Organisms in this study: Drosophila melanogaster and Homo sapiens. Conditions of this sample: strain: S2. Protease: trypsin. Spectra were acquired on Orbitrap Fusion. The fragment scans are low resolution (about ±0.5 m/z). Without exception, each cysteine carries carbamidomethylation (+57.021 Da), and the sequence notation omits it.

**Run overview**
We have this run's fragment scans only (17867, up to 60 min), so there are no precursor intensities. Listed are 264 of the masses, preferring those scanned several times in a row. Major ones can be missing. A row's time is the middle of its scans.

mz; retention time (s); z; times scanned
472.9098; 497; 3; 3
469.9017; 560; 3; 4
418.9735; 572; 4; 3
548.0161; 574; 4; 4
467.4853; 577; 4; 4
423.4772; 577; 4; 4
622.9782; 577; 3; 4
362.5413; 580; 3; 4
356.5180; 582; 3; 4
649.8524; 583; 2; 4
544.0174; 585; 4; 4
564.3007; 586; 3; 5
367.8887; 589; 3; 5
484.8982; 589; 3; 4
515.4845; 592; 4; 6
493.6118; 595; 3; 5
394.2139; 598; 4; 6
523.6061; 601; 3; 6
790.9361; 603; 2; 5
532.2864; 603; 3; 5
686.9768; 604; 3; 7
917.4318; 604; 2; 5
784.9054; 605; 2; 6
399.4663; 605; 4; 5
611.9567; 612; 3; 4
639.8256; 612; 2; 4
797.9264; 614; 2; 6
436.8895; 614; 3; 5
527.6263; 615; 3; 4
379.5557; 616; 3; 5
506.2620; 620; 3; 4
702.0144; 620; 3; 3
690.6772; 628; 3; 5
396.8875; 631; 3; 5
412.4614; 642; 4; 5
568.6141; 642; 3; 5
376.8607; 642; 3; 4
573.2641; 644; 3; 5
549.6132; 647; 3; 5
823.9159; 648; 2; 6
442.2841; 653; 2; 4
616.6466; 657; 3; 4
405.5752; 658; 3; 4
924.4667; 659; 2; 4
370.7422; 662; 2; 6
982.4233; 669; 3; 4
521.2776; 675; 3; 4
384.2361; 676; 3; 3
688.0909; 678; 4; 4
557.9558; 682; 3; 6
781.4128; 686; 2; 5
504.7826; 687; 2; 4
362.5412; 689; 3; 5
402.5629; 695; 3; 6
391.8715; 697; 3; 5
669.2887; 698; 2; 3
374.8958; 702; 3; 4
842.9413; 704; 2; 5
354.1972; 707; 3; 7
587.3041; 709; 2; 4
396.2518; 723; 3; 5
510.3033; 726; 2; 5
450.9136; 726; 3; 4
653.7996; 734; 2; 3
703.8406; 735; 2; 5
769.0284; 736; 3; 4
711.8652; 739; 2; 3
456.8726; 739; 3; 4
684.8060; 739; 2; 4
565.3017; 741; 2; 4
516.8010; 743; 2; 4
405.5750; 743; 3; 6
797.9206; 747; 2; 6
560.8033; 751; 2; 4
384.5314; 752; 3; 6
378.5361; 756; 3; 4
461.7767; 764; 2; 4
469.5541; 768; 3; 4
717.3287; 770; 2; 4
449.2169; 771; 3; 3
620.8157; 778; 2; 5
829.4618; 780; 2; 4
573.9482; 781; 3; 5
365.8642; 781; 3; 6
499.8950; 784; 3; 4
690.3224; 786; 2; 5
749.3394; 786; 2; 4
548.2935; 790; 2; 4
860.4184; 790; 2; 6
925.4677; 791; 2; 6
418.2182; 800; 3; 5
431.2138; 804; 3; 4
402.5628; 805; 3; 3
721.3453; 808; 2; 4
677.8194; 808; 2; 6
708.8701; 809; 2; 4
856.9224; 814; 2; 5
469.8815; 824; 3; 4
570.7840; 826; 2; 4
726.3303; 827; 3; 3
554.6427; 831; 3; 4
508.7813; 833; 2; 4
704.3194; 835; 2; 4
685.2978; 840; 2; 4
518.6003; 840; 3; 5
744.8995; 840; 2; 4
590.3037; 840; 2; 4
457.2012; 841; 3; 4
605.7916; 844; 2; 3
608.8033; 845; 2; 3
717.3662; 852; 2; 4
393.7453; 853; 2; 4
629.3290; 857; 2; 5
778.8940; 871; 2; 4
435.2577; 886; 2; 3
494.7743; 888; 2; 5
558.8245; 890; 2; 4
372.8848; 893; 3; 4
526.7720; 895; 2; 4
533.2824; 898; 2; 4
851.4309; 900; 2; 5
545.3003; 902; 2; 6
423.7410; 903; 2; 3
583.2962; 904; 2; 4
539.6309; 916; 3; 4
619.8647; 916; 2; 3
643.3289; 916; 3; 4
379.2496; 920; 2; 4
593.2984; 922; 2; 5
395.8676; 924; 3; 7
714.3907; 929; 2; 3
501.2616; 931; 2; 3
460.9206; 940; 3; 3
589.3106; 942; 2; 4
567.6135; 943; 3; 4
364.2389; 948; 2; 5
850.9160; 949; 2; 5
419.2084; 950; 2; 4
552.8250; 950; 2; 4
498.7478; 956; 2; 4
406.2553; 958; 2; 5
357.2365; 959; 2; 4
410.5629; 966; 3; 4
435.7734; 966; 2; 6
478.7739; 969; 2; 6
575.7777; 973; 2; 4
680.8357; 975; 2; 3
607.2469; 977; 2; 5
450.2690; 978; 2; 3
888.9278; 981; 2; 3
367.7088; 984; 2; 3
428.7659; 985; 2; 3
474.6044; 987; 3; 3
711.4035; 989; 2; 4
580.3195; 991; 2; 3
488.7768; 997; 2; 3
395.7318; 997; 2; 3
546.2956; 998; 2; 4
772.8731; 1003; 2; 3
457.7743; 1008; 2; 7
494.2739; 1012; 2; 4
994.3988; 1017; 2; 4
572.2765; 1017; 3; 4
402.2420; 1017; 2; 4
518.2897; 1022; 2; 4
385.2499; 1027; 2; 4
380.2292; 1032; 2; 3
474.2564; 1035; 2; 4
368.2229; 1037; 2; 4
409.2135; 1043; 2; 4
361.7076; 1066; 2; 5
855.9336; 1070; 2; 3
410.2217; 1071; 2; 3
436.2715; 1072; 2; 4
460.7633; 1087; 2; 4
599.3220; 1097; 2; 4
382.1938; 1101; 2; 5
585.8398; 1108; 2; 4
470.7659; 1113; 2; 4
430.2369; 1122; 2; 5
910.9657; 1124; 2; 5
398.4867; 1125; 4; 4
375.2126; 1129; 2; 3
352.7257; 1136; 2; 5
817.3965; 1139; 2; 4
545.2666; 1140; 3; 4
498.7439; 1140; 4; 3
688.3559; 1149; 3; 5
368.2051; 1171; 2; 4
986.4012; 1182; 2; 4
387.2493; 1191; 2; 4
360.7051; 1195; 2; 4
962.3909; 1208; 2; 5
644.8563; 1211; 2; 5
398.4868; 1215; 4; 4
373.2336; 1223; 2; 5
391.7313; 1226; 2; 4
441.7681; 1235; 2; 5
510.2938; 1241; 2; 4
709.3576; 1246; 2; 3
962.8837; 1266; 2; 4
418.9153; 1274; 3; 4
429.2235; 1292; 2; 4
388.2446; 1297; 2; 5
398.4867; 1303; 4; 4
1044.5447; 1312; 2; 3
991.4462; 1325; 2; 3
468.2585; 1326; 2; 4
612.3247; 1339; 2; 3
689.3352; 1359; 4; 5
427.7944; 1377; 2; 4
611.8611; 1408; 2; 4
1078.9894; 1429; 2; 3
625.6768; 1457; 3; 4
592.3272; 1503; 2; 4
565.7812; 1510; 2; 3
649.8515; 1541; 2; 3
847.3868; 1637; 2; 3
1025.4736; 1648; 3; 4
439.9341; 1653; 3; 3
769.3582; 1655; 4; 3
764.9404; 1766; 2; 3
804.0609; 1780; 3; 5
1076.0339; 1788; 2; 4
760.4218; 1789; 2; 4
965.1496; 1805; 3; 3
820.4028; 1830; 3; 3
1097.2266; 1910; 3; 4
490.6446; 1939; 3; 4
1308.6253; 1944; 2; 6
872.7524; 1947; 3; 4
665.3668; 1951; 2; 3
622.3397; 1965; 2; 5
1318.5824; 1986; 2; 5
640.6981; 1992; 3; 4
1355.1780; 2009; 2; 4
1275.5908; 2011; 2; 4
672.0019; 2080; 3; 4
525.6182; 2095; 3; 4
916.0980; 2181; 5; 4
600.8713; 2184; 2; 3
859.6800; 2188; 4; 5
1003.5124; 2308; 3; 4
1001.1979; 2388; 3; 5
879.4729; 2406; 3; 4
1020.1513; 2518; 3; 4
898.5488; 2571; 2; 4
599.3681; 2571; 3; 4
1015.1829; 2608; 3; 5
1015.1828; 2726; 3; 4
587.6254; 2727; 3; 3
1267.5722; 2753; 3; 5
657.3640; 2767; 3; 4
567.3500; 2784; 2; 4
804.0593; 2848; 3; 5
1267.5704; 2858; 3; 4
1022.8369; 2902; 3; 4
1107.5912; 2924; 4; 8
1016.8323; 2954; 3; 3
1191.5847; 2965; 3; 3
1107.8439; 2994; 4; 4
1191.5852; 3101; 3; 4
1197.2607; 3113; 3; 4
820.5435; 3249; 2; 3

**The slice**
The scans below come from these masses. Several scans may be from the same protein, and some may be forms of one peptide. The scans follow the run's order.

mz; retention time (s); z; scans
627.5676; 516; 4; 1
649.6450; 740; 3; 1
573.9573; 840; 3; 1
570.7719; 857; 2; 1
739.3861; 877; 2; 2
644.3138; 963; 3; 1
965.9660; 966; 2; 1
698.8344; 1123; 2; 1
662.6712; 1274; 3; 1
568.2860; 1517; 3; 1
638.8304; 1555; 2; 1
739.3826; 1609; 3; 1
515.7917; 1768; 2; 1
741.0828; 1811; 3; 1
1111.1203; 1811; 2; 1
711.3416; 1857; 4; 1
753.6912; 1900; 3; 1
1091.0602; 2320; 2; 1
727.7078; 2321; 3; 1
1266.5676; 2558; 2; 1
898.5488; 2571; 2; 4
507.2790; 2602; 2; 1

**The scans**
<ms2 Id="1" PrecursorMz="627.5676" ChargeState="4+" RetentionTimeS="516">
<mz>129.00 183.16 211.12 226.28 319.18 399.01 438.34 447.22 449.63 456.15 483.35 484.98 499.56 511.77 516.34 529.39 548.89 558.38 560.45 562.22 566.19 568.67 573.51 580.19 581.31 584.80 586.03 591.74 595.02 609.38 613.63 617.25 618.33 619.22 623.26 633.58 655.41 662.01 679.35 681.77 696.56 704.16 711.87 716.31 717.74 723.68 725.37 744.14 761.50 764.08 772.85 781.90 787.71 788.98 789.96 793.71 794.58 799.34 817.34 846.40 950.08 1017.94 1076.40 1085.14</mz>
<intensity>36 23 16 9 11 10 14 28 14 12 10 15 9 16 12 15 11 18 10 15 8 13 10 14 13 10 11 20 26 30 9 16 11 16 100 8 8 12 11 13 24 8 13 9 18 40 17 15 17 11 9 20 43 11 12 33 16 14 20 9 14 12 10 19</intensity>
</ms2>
Best hit: KPITSTGAHQQQDGQLHSHHTAK
Confidence in the match: 99%
What each peak is:
- 623.26: precursor-H2O^4
- 723.68: y20^3
- 129.00: y1-H2O
- 793.71: y22^3
- 447.22: b9^2
- 817.34: y7
- 1085.14: y20^2
- 725.37: b14^2
- 744.14: y13^2
- 456.15: y4
- 319.18: y3
- 226.28: b2

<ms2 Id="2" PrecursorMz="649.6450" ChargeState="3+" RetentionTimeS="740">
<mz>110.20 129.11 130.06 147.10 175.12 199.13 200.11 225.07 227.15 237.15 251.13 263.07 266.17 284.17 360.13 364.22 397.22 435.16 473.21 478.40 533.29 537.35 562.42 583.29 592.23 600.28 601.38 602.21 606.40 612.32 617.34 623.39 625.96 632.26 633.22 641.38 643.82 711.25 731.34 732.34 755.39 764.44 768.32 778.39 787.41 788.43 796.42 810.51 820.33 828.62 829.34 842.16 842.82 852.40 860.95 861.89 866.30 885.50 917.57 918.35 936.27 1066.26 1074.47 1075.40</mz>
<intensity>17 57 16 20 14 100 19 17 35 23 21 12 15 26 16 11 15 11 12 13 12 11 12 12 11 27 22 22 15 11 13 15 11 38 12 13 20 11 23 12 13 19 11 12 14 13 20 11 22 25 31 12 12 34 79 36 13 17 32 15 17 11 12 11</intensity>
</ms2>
Best hit: LLEEM(ox)IHHCAANDIHK
Confidence in the match: 99%
What each peak is:
- 199.13: a2
- 860.95: y14^2
- 129.11: y1-H2O
- 632.26: b5
- 227.15: b2
- 917.57: y15^2
- 284.17: y2
- 602.21: y10^2
- 643.82: precursor-H2O^3
- 796.42: y13^2
- 147.10: y1
- 110.20: imm(H)
- 266.17: y2-H2O
- 397.22: y3
- 533.29: y9^2
- 633.22: b5 isotope
- 768.32: y7
- 625.96: b10^2

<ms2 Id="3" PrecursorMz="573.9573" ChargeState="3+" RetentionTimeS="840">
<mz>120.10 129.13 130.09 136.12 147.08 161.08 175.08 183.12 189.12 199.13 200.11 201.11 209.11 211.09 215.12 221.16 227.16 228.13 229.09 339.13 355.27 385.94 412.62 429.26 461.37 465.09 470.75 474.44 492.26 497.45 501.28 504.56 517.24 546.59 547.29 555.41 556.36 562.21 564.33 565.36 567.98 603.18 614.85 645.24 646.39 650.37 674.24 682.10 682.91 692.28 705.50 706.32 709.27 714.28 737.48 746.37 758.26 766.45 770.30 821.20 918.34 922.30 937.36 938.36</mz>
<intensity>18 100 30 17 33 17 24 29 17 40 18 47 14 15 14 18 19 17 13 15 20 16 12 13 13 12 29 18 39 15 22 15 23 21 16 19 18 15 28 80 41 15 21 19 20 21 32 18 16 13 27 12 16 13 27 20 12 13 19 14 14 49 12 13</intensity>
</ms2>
Best hit: EVQAM(ox)HALDHANLVR
Confidence in the match: 99%
What each peak is:
- 201.11: a2
- 567.98: precursor-H2O^3
- 175.08: y1
- 501.28: y4
- 746.37: y13^2
- 709.27: y6
- 211.09: b2-H2O
- 339.13: b3-H2O
- 937.36: y8

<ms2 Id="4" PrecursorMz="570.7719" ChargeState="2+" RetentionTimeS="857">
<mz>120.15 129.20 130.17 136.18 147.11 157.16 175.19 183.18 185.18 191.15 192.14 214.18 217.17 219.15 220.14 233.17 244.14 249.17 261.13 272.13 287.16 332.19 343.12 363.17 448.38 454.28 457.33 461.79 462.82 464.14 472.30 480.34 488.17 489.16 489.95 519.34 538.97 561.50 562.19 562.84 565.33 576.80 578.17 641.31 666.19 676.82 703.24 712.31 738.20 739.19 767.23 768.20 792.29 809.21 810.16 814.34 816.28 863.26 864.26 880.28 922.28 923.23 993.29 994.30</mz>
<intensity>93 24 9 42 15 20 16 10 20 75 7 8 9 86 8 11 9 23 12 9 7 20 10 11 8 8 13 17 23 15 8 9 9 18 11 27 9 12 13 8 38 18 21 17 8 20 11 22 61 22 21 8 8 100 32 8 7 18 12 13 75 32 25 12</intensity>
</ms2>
Best hit: FALACNTSEK
Confidence in the match: 99%
What each peak is:
- 809.21: y7
- 219.15: b2
- 922.28: y8
- 191.15: a2
- 738.20: y6
- 923.23: y8 isotope
- 810.16: y7 isotope
- 993.29: y9
- 739.19: y6 isotope
- 578.17: y5
- 332.19: b3
- 461.79: y8^2
- 147.11: y1
- 464.14: y4
- 363.17: y3

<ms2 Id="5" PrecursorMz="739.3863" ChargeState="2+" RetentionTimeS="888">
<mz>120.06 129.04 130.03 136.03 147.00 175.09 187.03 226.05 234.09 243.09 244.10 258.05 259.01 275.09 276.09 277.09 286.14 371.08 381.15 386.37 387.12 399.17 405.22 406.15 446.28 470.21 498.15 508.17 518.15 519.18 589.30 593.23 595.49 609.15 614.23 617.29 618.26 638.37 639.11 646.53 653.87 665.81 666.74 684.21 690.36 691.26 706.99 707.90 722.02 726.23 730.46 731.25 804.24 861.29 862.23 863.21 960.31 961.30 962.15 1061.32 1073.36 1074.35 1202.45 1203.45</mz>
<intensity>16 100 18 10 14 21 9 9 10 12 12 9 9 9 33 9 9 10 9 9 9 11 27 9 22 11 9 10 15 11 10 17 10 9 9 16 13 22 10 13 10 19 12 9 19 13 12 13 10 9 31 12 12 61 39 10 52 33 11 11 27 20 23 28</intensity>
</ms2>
Best hit: FKEIVGNEDTVAR
Confidence in the match: 99%
What each peak is:
- 861.29: y8
- 960.31: y9
- 862.23: y8 isotope
- 276.09: b2
- 961.30: y9 isotope
- 730.46: precursor-H2O^2
- 1073.36: y10
- 405.22: b3
- 1202.45: y11
- 446.28: y4
- 175.09: y1
- 1074.35: y10 isotope
- 690.36: y6
- 665.81: y12^2
- 617.29: b5
- 518.15: b4
- 804.24: y7
- 589.30: a5
- 406.15: b3 isotope
- 259.01: b2-NH3
- 258.05: b2-H2O
- 387.12: b3-H2O

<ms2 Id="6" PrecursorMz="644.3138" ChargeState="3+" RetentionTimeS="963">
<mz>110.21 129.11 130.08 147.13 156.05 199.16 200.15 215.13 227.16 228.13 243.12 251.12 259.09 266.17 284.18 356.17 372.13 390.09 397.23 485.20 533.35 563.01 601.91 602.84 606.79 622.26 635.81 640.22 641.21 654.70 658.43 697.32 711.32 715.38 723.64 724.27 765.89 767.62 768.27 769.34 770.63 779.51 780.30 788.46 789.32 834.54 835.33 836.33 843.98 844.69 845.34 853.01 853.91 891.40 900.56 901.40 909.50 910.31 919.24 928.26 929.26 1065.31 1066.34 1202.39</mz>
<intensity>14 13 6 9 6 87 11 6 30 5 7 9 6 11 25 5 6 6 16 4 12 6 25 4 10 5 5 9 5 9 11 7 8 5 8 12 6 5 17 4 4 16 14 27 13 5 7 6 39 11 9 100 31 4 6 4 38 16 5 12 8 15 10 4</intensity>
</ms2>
Compared with scan 2, this peptide measures about 15.99 Da lighter. The peaks in common include that scan's b2, y1, y2, y3, y7, y9^2 and y10^2. Shifted by that mass, divided by the ion's charge: scan 2's y13^2 to 788.46, y14^2 to 853.01, y15^2 to 909.50.
Best hit: LLEEMIHHCAANDIHK
Confidence in the match: 99%
What each peak is:
- 853.01: y14^2
- 199.16: a2
- 843.98: y14-H2O^2
- 909.50: y15^2
- 227.16: b2
- 788.46: y13^2
- 601.91: y10^2
- 284.18: y2
- 768.27: y7
- 779.51: y13-H2O^2
- 397.23: y3
- 1065.31: y9
- 110.21: imm(H)
- 129.11: y1-H2O
- 724.27: y12^2
- 928.26: y8
- 533.35: y9^2
- 266.17: y2-H2O
- 658.43: y11^2
- 1066.34: y9 isotope
- 606.79: y15^3
- 147.13: y1
- 711.32: b6-H2O
- 929.26: y8 isotope
- 697.32: y6
- 356.17: b3
- 485.20: b4
- 769.34: y7 isotope
- 1202.39: y10

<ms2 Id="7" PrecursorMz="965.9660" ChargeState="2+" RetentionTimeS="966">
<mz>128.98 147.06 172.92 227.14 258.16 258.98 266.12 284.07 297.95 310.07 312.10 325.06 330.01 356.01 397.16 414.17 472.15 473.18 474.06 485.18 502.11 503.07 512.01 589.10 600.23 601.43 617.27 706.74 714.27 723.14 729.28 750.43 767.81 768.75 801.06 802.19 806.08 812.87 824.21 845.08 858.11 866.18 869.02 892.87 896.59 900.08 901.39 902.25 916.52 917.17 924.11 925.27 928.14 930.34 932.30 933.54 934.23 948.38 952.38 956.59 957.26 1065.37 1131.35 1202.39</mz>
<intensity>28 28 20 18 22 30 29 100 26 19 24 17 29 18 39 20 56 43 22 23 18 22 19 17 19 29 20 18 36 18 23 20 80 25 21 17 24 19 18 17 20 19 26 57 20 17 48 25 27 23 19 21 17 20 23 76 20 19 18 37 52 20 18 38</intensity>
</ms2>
The same neutral mass as scan 6, in a different charge state and at about the same time. Recurring here: scan 6's b2, b3, b4, y1, y2, y3, y9 and y10.
Best hit: LLEEMIHHCAANDIHK
Confidence in the match: 99%
What each peak is:
- 284.07: y2
- 767.81: b13^2
- 892.87: b15^2
- 957.26: precursor-H2O^2
- 397.16: y3
- 1202.39: y10
- 266.12: y2-H2O
- 147.06: y1
- 128.98: y1-H2O
- 485.18: b4
- 729.28: b6
- 1065.37: y9
- 356.01: b3
- 227.14: b2

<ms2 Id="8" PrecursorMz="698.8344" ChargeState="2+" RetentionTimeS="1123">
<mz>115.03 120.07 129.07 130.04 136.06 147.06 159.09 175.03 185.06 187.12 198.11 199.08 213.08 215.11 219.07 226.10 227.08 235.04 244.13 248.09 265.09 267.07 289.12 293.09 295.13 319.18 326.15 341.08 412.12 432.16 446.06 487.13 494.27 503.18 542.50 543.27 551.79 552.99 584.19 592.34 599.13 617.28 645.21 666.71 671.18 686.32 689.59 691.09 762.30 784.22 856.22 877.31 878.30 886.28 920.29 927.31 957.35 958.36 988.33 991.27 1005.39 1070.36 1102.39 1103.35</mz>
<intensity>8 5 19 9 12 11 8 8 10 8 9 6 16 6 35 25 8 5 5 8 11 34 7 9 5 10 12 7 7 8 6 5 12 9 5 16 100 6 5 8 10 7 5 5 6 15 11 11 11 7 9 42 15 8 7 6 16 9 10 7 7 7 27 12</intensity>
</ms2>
Best hit: EYLASM(ox)SPPVMR
Confidence in the match: 90%
What each peak is:
- 877.31: b8-H2O
- 878.30: b8-H2O isotope
- 686.32: y6
- 136.06: imm(Y)
- 265.09: a2
- 599.13: y5
- 293.09: b2
- 175.03: y1
- 289.12: y2-NH3
- 920.29: y8
- 991.27: y9

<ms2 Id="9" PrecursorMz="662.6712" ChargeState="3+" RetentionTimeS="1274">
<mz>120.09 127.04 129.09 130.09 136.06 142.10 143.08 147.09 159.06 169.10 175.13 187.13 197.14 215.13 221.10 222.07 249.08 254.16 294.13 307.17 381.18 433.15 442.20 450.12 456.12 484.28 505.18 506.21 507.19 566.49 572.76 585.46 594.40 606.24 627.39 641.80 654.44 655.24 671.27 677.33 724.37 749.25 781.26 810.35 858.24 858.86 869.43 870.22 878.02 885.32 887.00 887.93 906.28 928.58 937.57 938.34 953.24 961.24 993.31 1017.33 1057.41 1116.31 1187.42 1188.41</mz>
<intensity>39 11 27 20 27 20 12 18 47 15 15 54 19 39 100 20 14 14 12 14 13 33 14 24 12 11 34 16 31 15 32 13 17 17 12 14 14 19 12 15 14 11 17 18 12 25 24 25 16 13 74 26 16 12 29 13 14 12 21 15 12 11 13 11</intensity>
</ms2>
Best hit: QNNVEAAAAAAATTQSVVNR
Confidence in the match: 45%
Other candidates: EGTGKISFNDFLAVMTQK - 30%; another sequence or form - 25%
What each peak is under the best match:
- 215.13: a2
- 869.43: b9
- 781.26: b8-NH3
- 175.13: y1
- 585.46: b5
- 456.12: b4

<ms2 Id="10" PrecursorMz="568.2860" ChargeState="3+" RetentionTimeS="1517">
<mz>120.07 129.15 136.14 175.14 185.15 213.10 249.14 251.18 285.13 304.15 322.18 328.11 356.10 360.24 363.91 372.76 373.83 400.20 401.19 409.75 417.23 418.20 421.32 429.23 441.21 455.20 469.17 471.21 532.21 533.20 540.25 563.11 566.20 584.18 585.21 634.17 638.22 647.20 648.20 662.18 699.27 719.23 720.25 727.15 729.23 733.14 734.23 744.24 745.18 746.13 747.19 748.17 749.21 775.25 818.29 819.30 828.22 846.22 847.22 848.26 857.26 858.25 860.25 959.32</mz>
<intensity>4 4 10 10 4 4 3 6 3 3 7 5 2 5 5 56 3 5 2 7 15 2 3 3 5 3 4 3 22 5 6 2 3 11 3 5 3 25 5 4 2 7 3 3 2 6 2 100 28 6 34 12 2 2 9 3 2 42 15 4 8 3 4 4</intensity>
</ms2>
Best hit: LAHFDYVLPDDLER
Confidence in the match: 99%
What each peak is:
- 744.24: y6
- 372.76: y6^2
- 846.22: b7
- 747.19: b6
- 745.18: y6 isotope
- 647.20: y5
- 532.21: y4
- 847.22: b7 isotope
- 417.23: y3
- 748.17: b6 isotope
- 584.18: b5
- 175.14: y1
- 136.14: imm(Y)
- 818.29: a7
- 857.26: y7
- 322.18: b3
- 648.20: y5 isotope
- 533.20: y4 isotope
- 959.32: b8
- 120.07: imm(F)
- 185.15: b2
- 469.17: b4
- 429.23: y7^2
- 858.25: y7 isotope
- 566.20: b5-H2O
- 585.21: b5 isotope
- 729.23: b6-H2O
- 418.20: y3 isotope

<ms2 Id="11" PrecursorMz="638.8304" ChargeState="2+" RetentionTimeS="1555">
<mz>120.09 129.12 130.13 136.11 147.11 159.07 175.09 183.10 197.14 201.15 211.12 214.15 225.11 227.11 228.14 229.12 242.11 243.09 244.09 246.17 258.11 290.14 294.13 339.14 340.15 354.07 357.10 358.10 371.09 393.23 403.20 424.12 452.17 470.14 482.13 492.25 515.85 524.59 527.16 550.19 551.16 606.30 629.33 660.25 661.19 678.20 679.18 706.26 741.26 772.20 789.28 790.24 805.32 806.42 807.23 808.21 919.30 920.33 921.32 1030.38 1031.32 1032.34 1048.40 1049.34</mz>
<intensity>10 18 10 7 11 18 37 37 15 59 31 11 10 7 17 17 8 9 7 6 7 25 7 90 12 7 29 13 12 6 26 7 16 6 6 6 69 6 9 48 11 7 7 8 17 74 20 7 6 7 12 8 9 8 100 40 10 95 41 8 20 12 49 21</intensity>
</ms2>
Best hit: EVQLEQFLDR
Confidence in the match: 99%
What each peak is:
- 807.23: y6
- 920.33: y7
- 339.14: b3-H2O
- 678.20: y5
- 201.15: a2
- 1048.40: y8
- 550.19: y4
- 921.32: y7 isotope
- 808.21: y6 isotope
- 175.09: y1
- 211.12: b2-H2O
- 357.10: b3
- 403.20: y3
- 290.14: y2
- 1049.34: y8 isotope
- 679.18: y5 isotope
- 661.19: y5-NH3
- 229.12: b2
- 452.17: b4-H2O
- 789.28: y6-H2O
- 551.16: y4 isotope
- 120.09: imm(F)
- 660.25: y5-H2O
- 1030.38: y8-H2O
- 470.14: b4
- 524.59: y8^2

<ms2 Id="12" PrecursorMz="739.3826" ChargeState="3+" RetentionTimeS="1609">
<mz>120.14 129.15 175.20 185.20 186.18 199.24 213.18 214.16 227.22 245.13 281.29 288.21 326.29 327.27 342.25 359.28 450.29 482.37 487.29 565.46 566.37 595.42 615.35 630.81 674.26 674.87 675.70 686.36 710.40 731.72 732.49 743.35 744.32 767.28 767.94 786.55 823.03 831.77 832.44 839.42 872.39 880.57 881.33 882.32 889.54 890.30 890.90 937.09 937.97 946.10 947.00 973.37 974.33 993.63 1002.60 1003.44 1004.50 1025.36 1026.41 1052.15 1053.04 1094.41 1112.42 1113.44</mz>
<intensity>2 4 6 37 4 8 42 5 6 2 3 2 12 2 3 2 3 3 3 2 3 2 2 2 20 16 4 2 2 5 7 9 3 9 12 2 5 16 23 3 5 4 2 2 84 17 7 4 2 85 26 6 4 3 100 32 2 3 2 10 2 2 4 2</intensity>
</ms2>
Best hit: IVILDEADSMTEGAQQALRR
Confidence in the match: 99%
What each peak is:
- 1002.60: y18^2
- 946.10: y17^2
- 889.54: y16^2
- 213.18: b2
- 185.20: a2
- 674.26: y12^2
- 831.77: y15^2
- 326.29: b3
- 1052.15: y19^2
- 767.28: y14^2
- 175.20: y1

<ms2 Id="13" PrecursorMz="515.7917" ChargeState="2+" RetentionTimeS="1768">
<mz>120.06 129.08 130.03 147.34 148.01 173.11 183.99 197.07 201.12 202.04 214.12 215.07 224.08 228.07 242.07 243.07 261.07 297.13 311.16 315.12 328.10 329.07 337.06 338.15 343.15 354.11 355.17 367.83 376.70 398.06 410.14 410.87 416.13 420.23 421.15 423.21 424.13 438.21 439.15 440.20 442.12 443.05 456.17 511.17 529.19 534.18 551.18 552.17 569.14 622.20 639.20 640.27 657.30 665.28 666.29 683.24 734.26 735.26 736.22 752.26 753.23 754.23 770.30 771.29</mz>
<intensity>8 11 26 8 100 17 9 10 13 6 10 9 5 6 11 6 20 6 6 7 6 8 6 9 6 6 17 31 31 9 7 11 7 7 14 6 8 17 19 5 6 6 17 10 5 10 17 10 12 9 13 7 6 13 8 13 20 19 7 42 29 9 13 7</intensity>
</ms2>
Best hit: QLLTLNSLE
Confidence in the match: 99%
What each peak is:
- 148.01: y1
- 752.26: b7-H2O
- 261.07: y2
- 439.15: b4-NH3
- 355.17: b3
- 438.21: b4-H2O
- 456.17: b4
- 551.18: b5-H2O
- 683.24: b6
- 665.28: b6-H2O
- 770.30: b7
- 569.14: b5
- 242.07: b2
- 214.12: a2
- 338.15: b3-NH3
- 337.06: b3-H2O
- 440.20: b4-NH3 isotope
- 224.08: b2-H2O

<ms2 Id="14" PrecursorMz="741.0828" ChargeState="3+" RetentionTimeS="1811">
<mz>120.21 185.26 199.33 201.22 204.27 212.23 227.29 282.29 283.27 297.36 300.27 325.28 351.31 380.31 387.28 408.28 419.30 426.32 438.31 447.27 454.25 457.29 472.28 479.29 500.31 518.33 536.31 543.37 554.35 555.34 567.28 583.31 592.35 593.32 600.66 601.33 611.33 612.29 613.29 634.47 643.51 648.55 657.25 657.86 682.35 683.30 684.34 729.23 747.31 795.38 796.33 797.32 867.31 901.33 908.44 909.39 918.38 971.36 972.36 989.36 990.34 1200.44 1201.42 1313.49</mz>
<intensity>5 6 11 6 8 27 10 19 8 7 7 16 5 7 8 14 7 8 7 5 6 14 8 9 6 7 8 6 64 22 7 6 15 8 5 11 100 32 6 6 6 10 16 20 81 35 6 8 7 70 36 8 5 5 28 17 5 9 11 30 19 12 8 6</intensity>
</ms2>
Best hit: LSVFATQGNAPNIIIAGPPGVGK
Confidence in the match: 99%
What each peak is:
- 611.33: y7
- 682.35: y8
- 795.38: y9
- 554.35: y6
- 796.33: y9 isotope
- 683.30: y8 isotope
- 612.29: y7 isotope
- 989.36: b10
- 908.44: y10
- 555.34: y6 isotope
- 990.34: b10 isotope
- 909.39: y10 isotope
- 657.25: b13^2
- 457.29: y5
- 1200.44: b12
- 972.36: b10-NH3
- 648.55: b13-H2O^2
- 971.36: b10-H2O
- 536.31: y6-H2O
- 204.27: y2
- 1201.42: b12 isotope
- 518.33: b5
- 747.31: b7
- 300.27: b3
- 419.30: a4
- 500.31: b5-H2O
- 1313.49: b13
- 201.22: b2
- 600.66: b12^2
- 120.21: imm(F)
- 918.38: b9
- 901.33: b9-NH3
- 447.27: b4

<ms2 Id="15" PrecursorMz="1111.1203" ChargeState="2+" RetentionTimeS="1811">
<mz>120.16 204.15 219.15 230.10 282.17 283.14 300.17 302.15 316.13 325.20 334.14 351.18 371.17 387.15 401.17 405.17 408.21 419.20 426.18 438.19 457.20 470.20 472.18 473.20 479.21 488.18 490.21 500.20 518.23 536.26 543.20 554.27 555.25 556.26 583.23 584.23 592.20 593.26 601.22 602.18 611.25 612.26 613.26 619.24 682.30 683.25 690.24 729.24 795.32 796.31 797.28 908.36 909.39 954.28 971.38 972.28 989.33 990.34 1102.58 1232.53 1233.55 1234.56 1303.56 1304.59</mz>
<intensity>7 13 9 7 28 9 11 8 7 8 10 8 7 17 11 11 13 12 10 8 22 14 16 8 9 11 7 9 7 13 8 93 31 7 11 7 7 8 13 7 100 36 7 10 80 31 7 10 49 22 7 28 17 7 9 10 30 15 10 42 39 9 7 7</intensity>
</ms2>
Same neutral mass as scan 14, in a different charge state and at about the same time. Recurring here: that scan's b10, y2, y5, y6, y7, y8, y9 and y10.
Best hit: LSVFATQGNAPNIIIAGPPGVGK
Confidence in the match: 99%
What each peak is:
- 611.25: y7
- 554.27: y6
- 682.30: y8
- 795.32: y9
- 1232.53: y13
- 1233.55: y13 isotope
- 612.26: y7 isotope
- 555.25: y6 isotope
- 683.25: y8 isotope
- 989.33: b10
- 282.17: b3-H2O
- 908.36: y10
- 796.31: y9 isotope
- 457.20: y5
- 909.39: y10 isotope
- 990.34: b10 isotope
- 601.22: b6-H2O
- 536.26: y6-H2O
- 204.15: y2
- 419.20: a4
- 300.17: b3
- 729.24: b7-H2O
- 972.28: b10-NH3
- 619.24: b6
- 971.38: b10-H2O
- 500.20: b5-H2O
- 593.26: y7-H2O
- 120.16: imm(F)
- 490.21: a5
- 602.18: b6-H2O isotope
- 518.23: b5
- 1303.56: y14

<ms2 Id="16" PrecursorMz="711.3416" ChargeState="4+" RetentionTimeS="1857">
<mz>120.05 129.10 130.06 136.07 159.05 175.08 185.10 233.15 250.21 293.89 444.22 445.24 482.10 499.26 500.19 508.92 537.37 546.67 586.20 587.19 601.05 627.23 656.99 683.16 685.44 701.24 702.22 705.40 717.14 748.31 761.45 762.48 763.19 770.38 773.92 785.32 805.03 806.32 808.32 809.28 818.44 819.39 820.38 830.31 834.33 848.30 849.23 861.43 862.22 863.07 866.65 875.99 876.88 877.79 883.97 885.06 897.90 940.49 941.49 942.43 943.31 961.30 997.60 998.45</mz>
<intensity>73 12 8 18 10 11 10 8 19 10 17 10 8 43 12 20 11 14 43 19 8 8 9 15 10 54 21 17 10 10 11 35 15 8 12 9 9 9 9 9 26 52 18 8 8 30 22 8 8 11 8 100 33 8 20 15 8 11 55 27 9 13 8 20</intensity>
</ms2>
Best hit: DPGSCRPDITHQCLLMLFDSPLNR
Confidence in the match: 99%
What each peak is:
- 875.99: b15^2
- 120.05: imm(F)
- 941.49: b16^2
- 701.24: y6
- 819.39: b14^2
- 499.26: y4
- 586.20: y5
- 762.48: b13^2
- 848.30: y7
- 702.22: y6 isotope
- 998.45: b9 or b17^2
- 587.19: y5 isotope
- 683.16: b12^2 or y6-H2O
- 546.67: y9^2 or b14^3
- 961.30: y8
- 500.19: y4 isotope
- 175.08: y1
- 830.31: y7-H2O
- 482.10: y4-NH3

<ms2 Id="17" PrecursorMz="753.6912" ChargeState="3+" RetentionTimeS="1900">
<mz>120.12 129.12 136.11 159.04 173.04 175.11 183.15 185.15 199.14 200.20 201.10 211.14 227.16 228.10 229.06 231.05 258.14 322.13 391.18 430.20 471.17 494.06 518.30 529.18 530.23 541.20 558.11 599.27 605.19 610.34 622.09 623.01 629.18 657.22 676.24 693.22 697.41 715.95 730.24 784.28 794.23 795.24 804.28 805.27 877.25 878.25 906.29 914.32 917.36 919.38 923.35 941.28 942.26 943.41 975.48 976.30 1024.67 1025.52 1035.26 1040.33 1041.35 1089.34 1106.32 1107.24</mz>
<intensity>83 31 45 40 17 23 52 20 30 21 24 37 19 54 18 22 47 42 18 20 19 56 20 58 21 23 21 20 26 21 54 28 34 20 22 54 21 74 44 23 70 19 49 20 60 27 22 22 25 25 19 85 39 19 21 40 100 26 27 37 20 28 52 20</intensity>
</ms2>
Best hit: LNYTEDGLEAIVFTAQGDM(ox)R
Confidence in the match: 99%
What each peak is:
- 941.28: y8
- 120.12: imm(F)
- 794.23: y7
- 494.06: y4
- 228.10: b2
- 622.09: y5
- 693.22: y6
- 1106.32: b10
- 136.11: imm(Y)
- 322.13: y2
- 942.26: y8 isotope
- 1040.33: y9
- 1089.34: b10-NH3
- 623.01: y5 isotope
- 1035.26: b9
- 605.19: y5-NH3
- 175.11: y1
- 784.28: b14^2
- 906.29: b8
- 676.24: y6-NH3
- 610.34: b11^2
- 518.30: b9^2
- 1107.24: b10 isotope
- 1041.35: y9 isotope
- 795.24: y7 isotope
- 471.17: y8^2
- 923.35: y8-H2O
- 391.18: b3

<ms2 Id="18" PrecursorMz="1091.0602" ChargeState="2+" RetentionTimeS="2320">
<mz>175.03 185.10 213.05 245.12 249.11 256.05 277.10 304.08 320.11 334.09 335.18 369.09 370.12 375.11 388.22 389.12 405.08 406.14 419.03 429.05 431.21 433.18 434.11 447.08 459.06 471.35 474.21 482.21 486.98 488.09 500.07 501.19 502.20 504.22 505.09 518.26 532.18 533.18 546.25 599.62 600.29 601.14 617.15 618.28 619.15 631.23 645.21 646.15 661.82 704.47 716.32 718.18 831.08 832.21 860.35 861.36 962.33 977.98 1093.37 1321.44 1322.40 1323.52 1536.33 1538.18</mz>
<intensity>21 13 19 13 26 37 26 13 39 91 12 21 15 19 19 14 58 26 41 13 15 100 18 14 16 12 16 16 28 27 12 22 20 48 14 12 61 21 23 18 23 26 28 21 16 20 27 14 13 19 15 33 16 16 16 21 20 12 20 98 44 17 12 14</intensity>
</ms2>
Best hit: LYGVVLSQPMMMITELAER
Confidence in the match: 99%
What each peak is:
- 433.18: b4
- 1321.44: y11
- 334.09: b3
- 532.18: b5
- 405.08: a4
- 504.22: a5
- 1322.40: y11 isotope
- 718.18: y6
- 617.15: y5
- 488.09: y4
- 645.21: b6
- 277.10: b2
- 249.11: a2
- 175.03: y1
- 533.18: b5 isotope
- 1093.37: y9
- 962.33: y8
- 375.11: y3
- 434.11: b4 isotope
- 860.35: b8
- 646.15: b6 isotope
- 304.08: y2

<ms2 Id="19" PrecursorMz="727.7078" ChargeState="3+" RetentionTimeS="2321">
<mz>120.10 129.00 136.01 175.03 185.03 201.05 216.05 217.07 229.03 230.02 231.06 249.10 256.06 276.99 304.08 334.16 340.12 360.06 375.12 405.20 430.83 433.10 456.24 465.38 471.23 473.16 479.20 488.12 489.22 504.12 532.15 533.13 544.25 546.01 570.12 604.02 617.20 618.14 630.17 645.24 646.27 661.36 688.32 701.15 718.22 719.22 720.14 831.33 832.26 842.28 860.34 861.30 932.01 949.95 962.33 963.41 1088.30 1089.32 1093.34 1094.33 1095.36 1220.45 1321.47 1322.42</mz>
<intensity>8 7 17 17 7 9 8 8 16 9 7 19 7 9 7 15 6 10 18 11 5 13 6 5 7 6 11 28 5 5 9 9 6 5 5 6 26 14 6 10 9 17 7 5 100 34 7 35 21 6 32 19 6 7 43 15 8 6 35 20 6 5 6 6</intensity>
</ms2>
The same neutral mass as scan 18, in a different charge state and at about the same time. Recurring here: scan 18's y2, y3, y4, y5, y6, y8, y9 and y11.
Best hit: LYGVVLSQPMMMITELAER
Confidence in the match: 99%
What each peak is:
- 718.22: y6
- 962.33: y8
- 831.33: y7
- 1093.34: y9
- 719.22: y6 isotope
- 860.34: b8
- 488.12: y4
- 617.20: y5
- 832.26: y7 isotope
- 1094.33: y9 isotope
- 861.30: b8 isotope
- 249.10: a2
- 375.12: y3
- 661.36: y11^2
- 175.03: y1
- 136.01: imm(Y)
- 963.41: y8 isotope
- 334.16: b3
- 618.14: y5 isotope
- 433.10: b4
- 479.20: b9^2
- 405.20: a4
- 360.06: y6^2
- 645.24: b6
- 276.99: b2
- 532.15: b5
- 1088.30: b10
- 304.08: y2
- 1089.32: b10 isotope
- 1321.47: y11
- 842.28: b8-H2O
- 701.15: y6-NH3
- 489.22: y4 isotope

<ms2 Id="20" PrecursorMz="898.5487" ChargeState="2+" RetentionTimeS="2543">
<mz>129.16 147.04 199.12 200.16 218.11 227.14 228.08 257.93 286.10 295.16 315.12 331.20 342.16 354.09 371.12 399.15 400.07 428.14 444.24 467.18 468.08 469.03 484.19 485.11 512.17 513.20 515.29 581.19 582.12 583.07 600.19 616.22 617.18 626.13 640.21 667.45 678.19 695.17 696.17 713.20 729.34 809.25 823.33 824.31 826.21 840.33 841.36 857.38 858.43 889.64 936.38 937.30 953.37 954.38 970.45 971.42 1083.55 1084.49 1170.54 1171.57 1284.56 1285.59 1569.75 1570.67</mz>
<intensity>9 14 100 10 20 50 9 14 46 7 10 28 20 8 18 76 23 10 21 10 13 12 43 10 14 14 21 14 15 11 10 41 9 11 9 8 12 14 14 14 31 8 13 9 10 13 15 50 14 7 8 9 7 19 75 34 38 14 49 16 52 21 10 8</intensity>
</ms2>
Best hit: IIDGINSLLQLTALLAK
Confidence in the match: 99%
What each peak is:
- 199.12: a2
- 399.15: b4
- 970.45: y9
- 1284.56: y12
- 227.14: b2
- 857.38: y8
- 1170.54: y11
- 484.19: a5
- 616.22: y6
- 1083.55: y10
- 971.42: y9 isotope
- 729.34: y7
- 331.20: y3
- 400.07: b4 isotope
- 1285.59: y12 isotope
- 515.29: y5
- 444.24: y4
- 218.11: y2
- 342.16: b3
- 371.12: a4
- 1171.57: y11 isotope
- 512.17: b5
- 147.04: y1
- 696.17: b7-NH3
- 713.20: b7
- 858.43: y8 isotope
- 1084.49: y10 isotope
- 695.17: b7-H2O
- 840.33: y8-NH3
- 626.13: b6
- 826.21: b8
- 1569.75: y15
- 617.18: y6 isotope
- 809.25: b8-NH3
- 1570.67: y15 isotope
- 953.37: y9-NH3
- 889.64: precursor-H2O^2

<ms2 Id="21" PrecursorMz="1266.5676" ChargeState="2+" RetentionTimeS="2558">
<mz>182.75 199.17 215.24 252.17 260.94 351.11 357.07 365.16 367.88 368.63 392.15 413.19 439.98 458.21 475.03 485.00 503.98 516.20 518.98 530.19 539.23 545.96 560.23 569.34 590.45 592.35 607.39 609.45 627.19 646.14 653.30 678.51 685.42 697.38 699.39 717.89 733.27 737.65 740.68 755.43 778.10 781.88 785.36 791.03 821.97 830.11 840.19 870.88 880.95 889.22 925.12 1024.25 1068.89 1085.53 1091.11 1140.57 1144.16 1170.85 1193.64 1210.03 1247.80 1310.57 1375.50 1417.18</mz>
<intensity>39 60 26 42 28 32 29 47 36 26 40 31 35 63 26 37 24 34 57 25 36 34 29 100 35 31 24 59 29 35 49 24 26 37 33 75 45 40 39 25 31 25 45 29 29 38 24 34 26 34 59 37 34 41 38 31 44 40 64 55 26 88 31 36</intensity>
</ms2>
Best hit: no peptide assigned

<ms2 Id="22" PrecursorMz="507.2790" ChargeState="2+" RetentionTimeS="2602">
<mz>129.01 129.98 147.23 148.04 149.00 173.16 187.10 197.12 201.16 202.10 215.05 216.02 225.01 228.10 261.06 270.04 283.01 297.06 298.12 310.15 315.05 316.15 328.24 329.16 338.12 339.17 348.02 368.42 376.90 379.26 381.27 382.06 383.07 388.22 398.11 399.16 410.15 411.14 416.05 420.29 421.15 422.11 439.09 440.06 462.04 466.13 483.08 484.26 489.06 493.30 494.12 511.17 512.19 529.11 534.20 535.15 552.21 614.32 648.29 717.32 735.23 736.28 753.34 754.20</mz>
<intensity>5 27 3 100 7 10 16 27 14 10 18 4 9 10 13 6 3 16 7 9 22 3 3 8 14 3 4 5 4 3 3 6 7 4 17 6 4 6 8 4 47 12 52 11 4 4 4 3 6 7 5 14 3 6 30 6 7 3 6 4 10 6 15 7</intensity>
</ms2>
Relative to scan 13, the neutral mass is about 17.03 Da lighter. Shared peaks include that scan's y1 and y2. Shifted by that mass: that scan's b2 to 225.01, b3 to 338.12, b4 to 439.09, b5 to 552.21, b7 to 753.34.
Best hit: (pyro)-QLLTLNSLE
Confidence in the match: 99%
What each peak is:
- 148.04: y1
- 439.09: b4
- 421.15: b4-H2O
- 534.20: b5-H2O
- 197.12: a2
- 129.98: y1-H2O
- 753.34: b7
- 338.12: b3
- 261.06: y2
- 440.06: b4 isotope
- 310.15: a3
- 225.01: b2
- 552.21: b5
- 754.20: b7 isotope
- 411.14: a4
- 648.29: b6-H2O
- 348.02: y3

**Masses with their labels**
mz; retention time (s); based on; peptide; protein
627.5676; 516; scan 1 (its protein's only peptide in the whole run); KPITSTGAHQQQDGQLHSHHTAK; hang (rests on one peptide)
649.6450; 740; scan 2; LLEEM(ox)IHHCAANDIHK; RfC4
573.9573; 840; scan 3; EVQAM(ox)HALDHANLVR; Ack
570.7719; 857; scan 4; FALACNTSEK; RfC4
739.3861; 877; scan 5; FKEIVGNEDTVAR; RfC4
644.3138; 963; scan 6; LLEEMIHHCAANDIHK; RfC4
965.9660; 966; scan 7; LLEEMIHHCAANDIHK; RfC4
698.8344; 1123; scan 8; EYLASM(ox)SPPVMR; Ack
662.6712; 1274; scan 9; QNNVEAAAAAAATTQSVVNR (only a guess); Ack, if the peptide is right
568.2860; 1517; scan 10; LAHFDYVLPDDLER; Ack
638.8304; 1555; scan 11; EVQLEQFLDR; Ack
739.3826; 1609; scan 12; IVILDEADSMTEGAQQALRR; RfC4
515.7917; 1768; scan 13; QLLTLNSLE; AP-2sigma
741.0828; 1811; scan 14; LSVFATQGNAPNIIIAGPPGVGK; RfC4
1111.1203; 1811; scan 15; LSVFATQGNAPNIIIAGPPGVGK; RfC4
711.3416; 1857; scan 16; DPGSCRPDITHQCLLMLFDSPLNR; CG3527
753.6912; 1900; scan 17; LNYTEDGLEAIVFTAQGDM(ox)R; RfC4
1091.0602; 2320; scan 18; LYGVVLSQPMMMITELAER; Ack
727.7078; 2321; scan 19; LYGVVLSQPMMMITELAER; Ack
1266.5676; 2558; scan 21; unknown; -
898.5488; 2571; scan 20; IIDGINSLLQLTALLAK; RfC4
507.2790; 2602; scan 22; (pyro)-QLLTLNSLE; AP-2sigma

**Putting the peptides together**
- Scans 2, 4, 5, 6, 7, 12, 14, 15, 17 and 20: 7 peptides of Replication factor C subunit 2 (RfC4, P53034). These scans cover residues 27-62, 117-136, 147-156, 191-210, 242-257 and 307-323 of its 331 residues.
- Scans 3, 8, 10, 11, 18 and 19: 5 peptides of Activated Cdc42 kinase Ack (Ack, Q9VZI2). These scans cover residues 24-33, 43-56, 175-208 and 381-392 of its 1073 residues. Scan 9 may belong here too.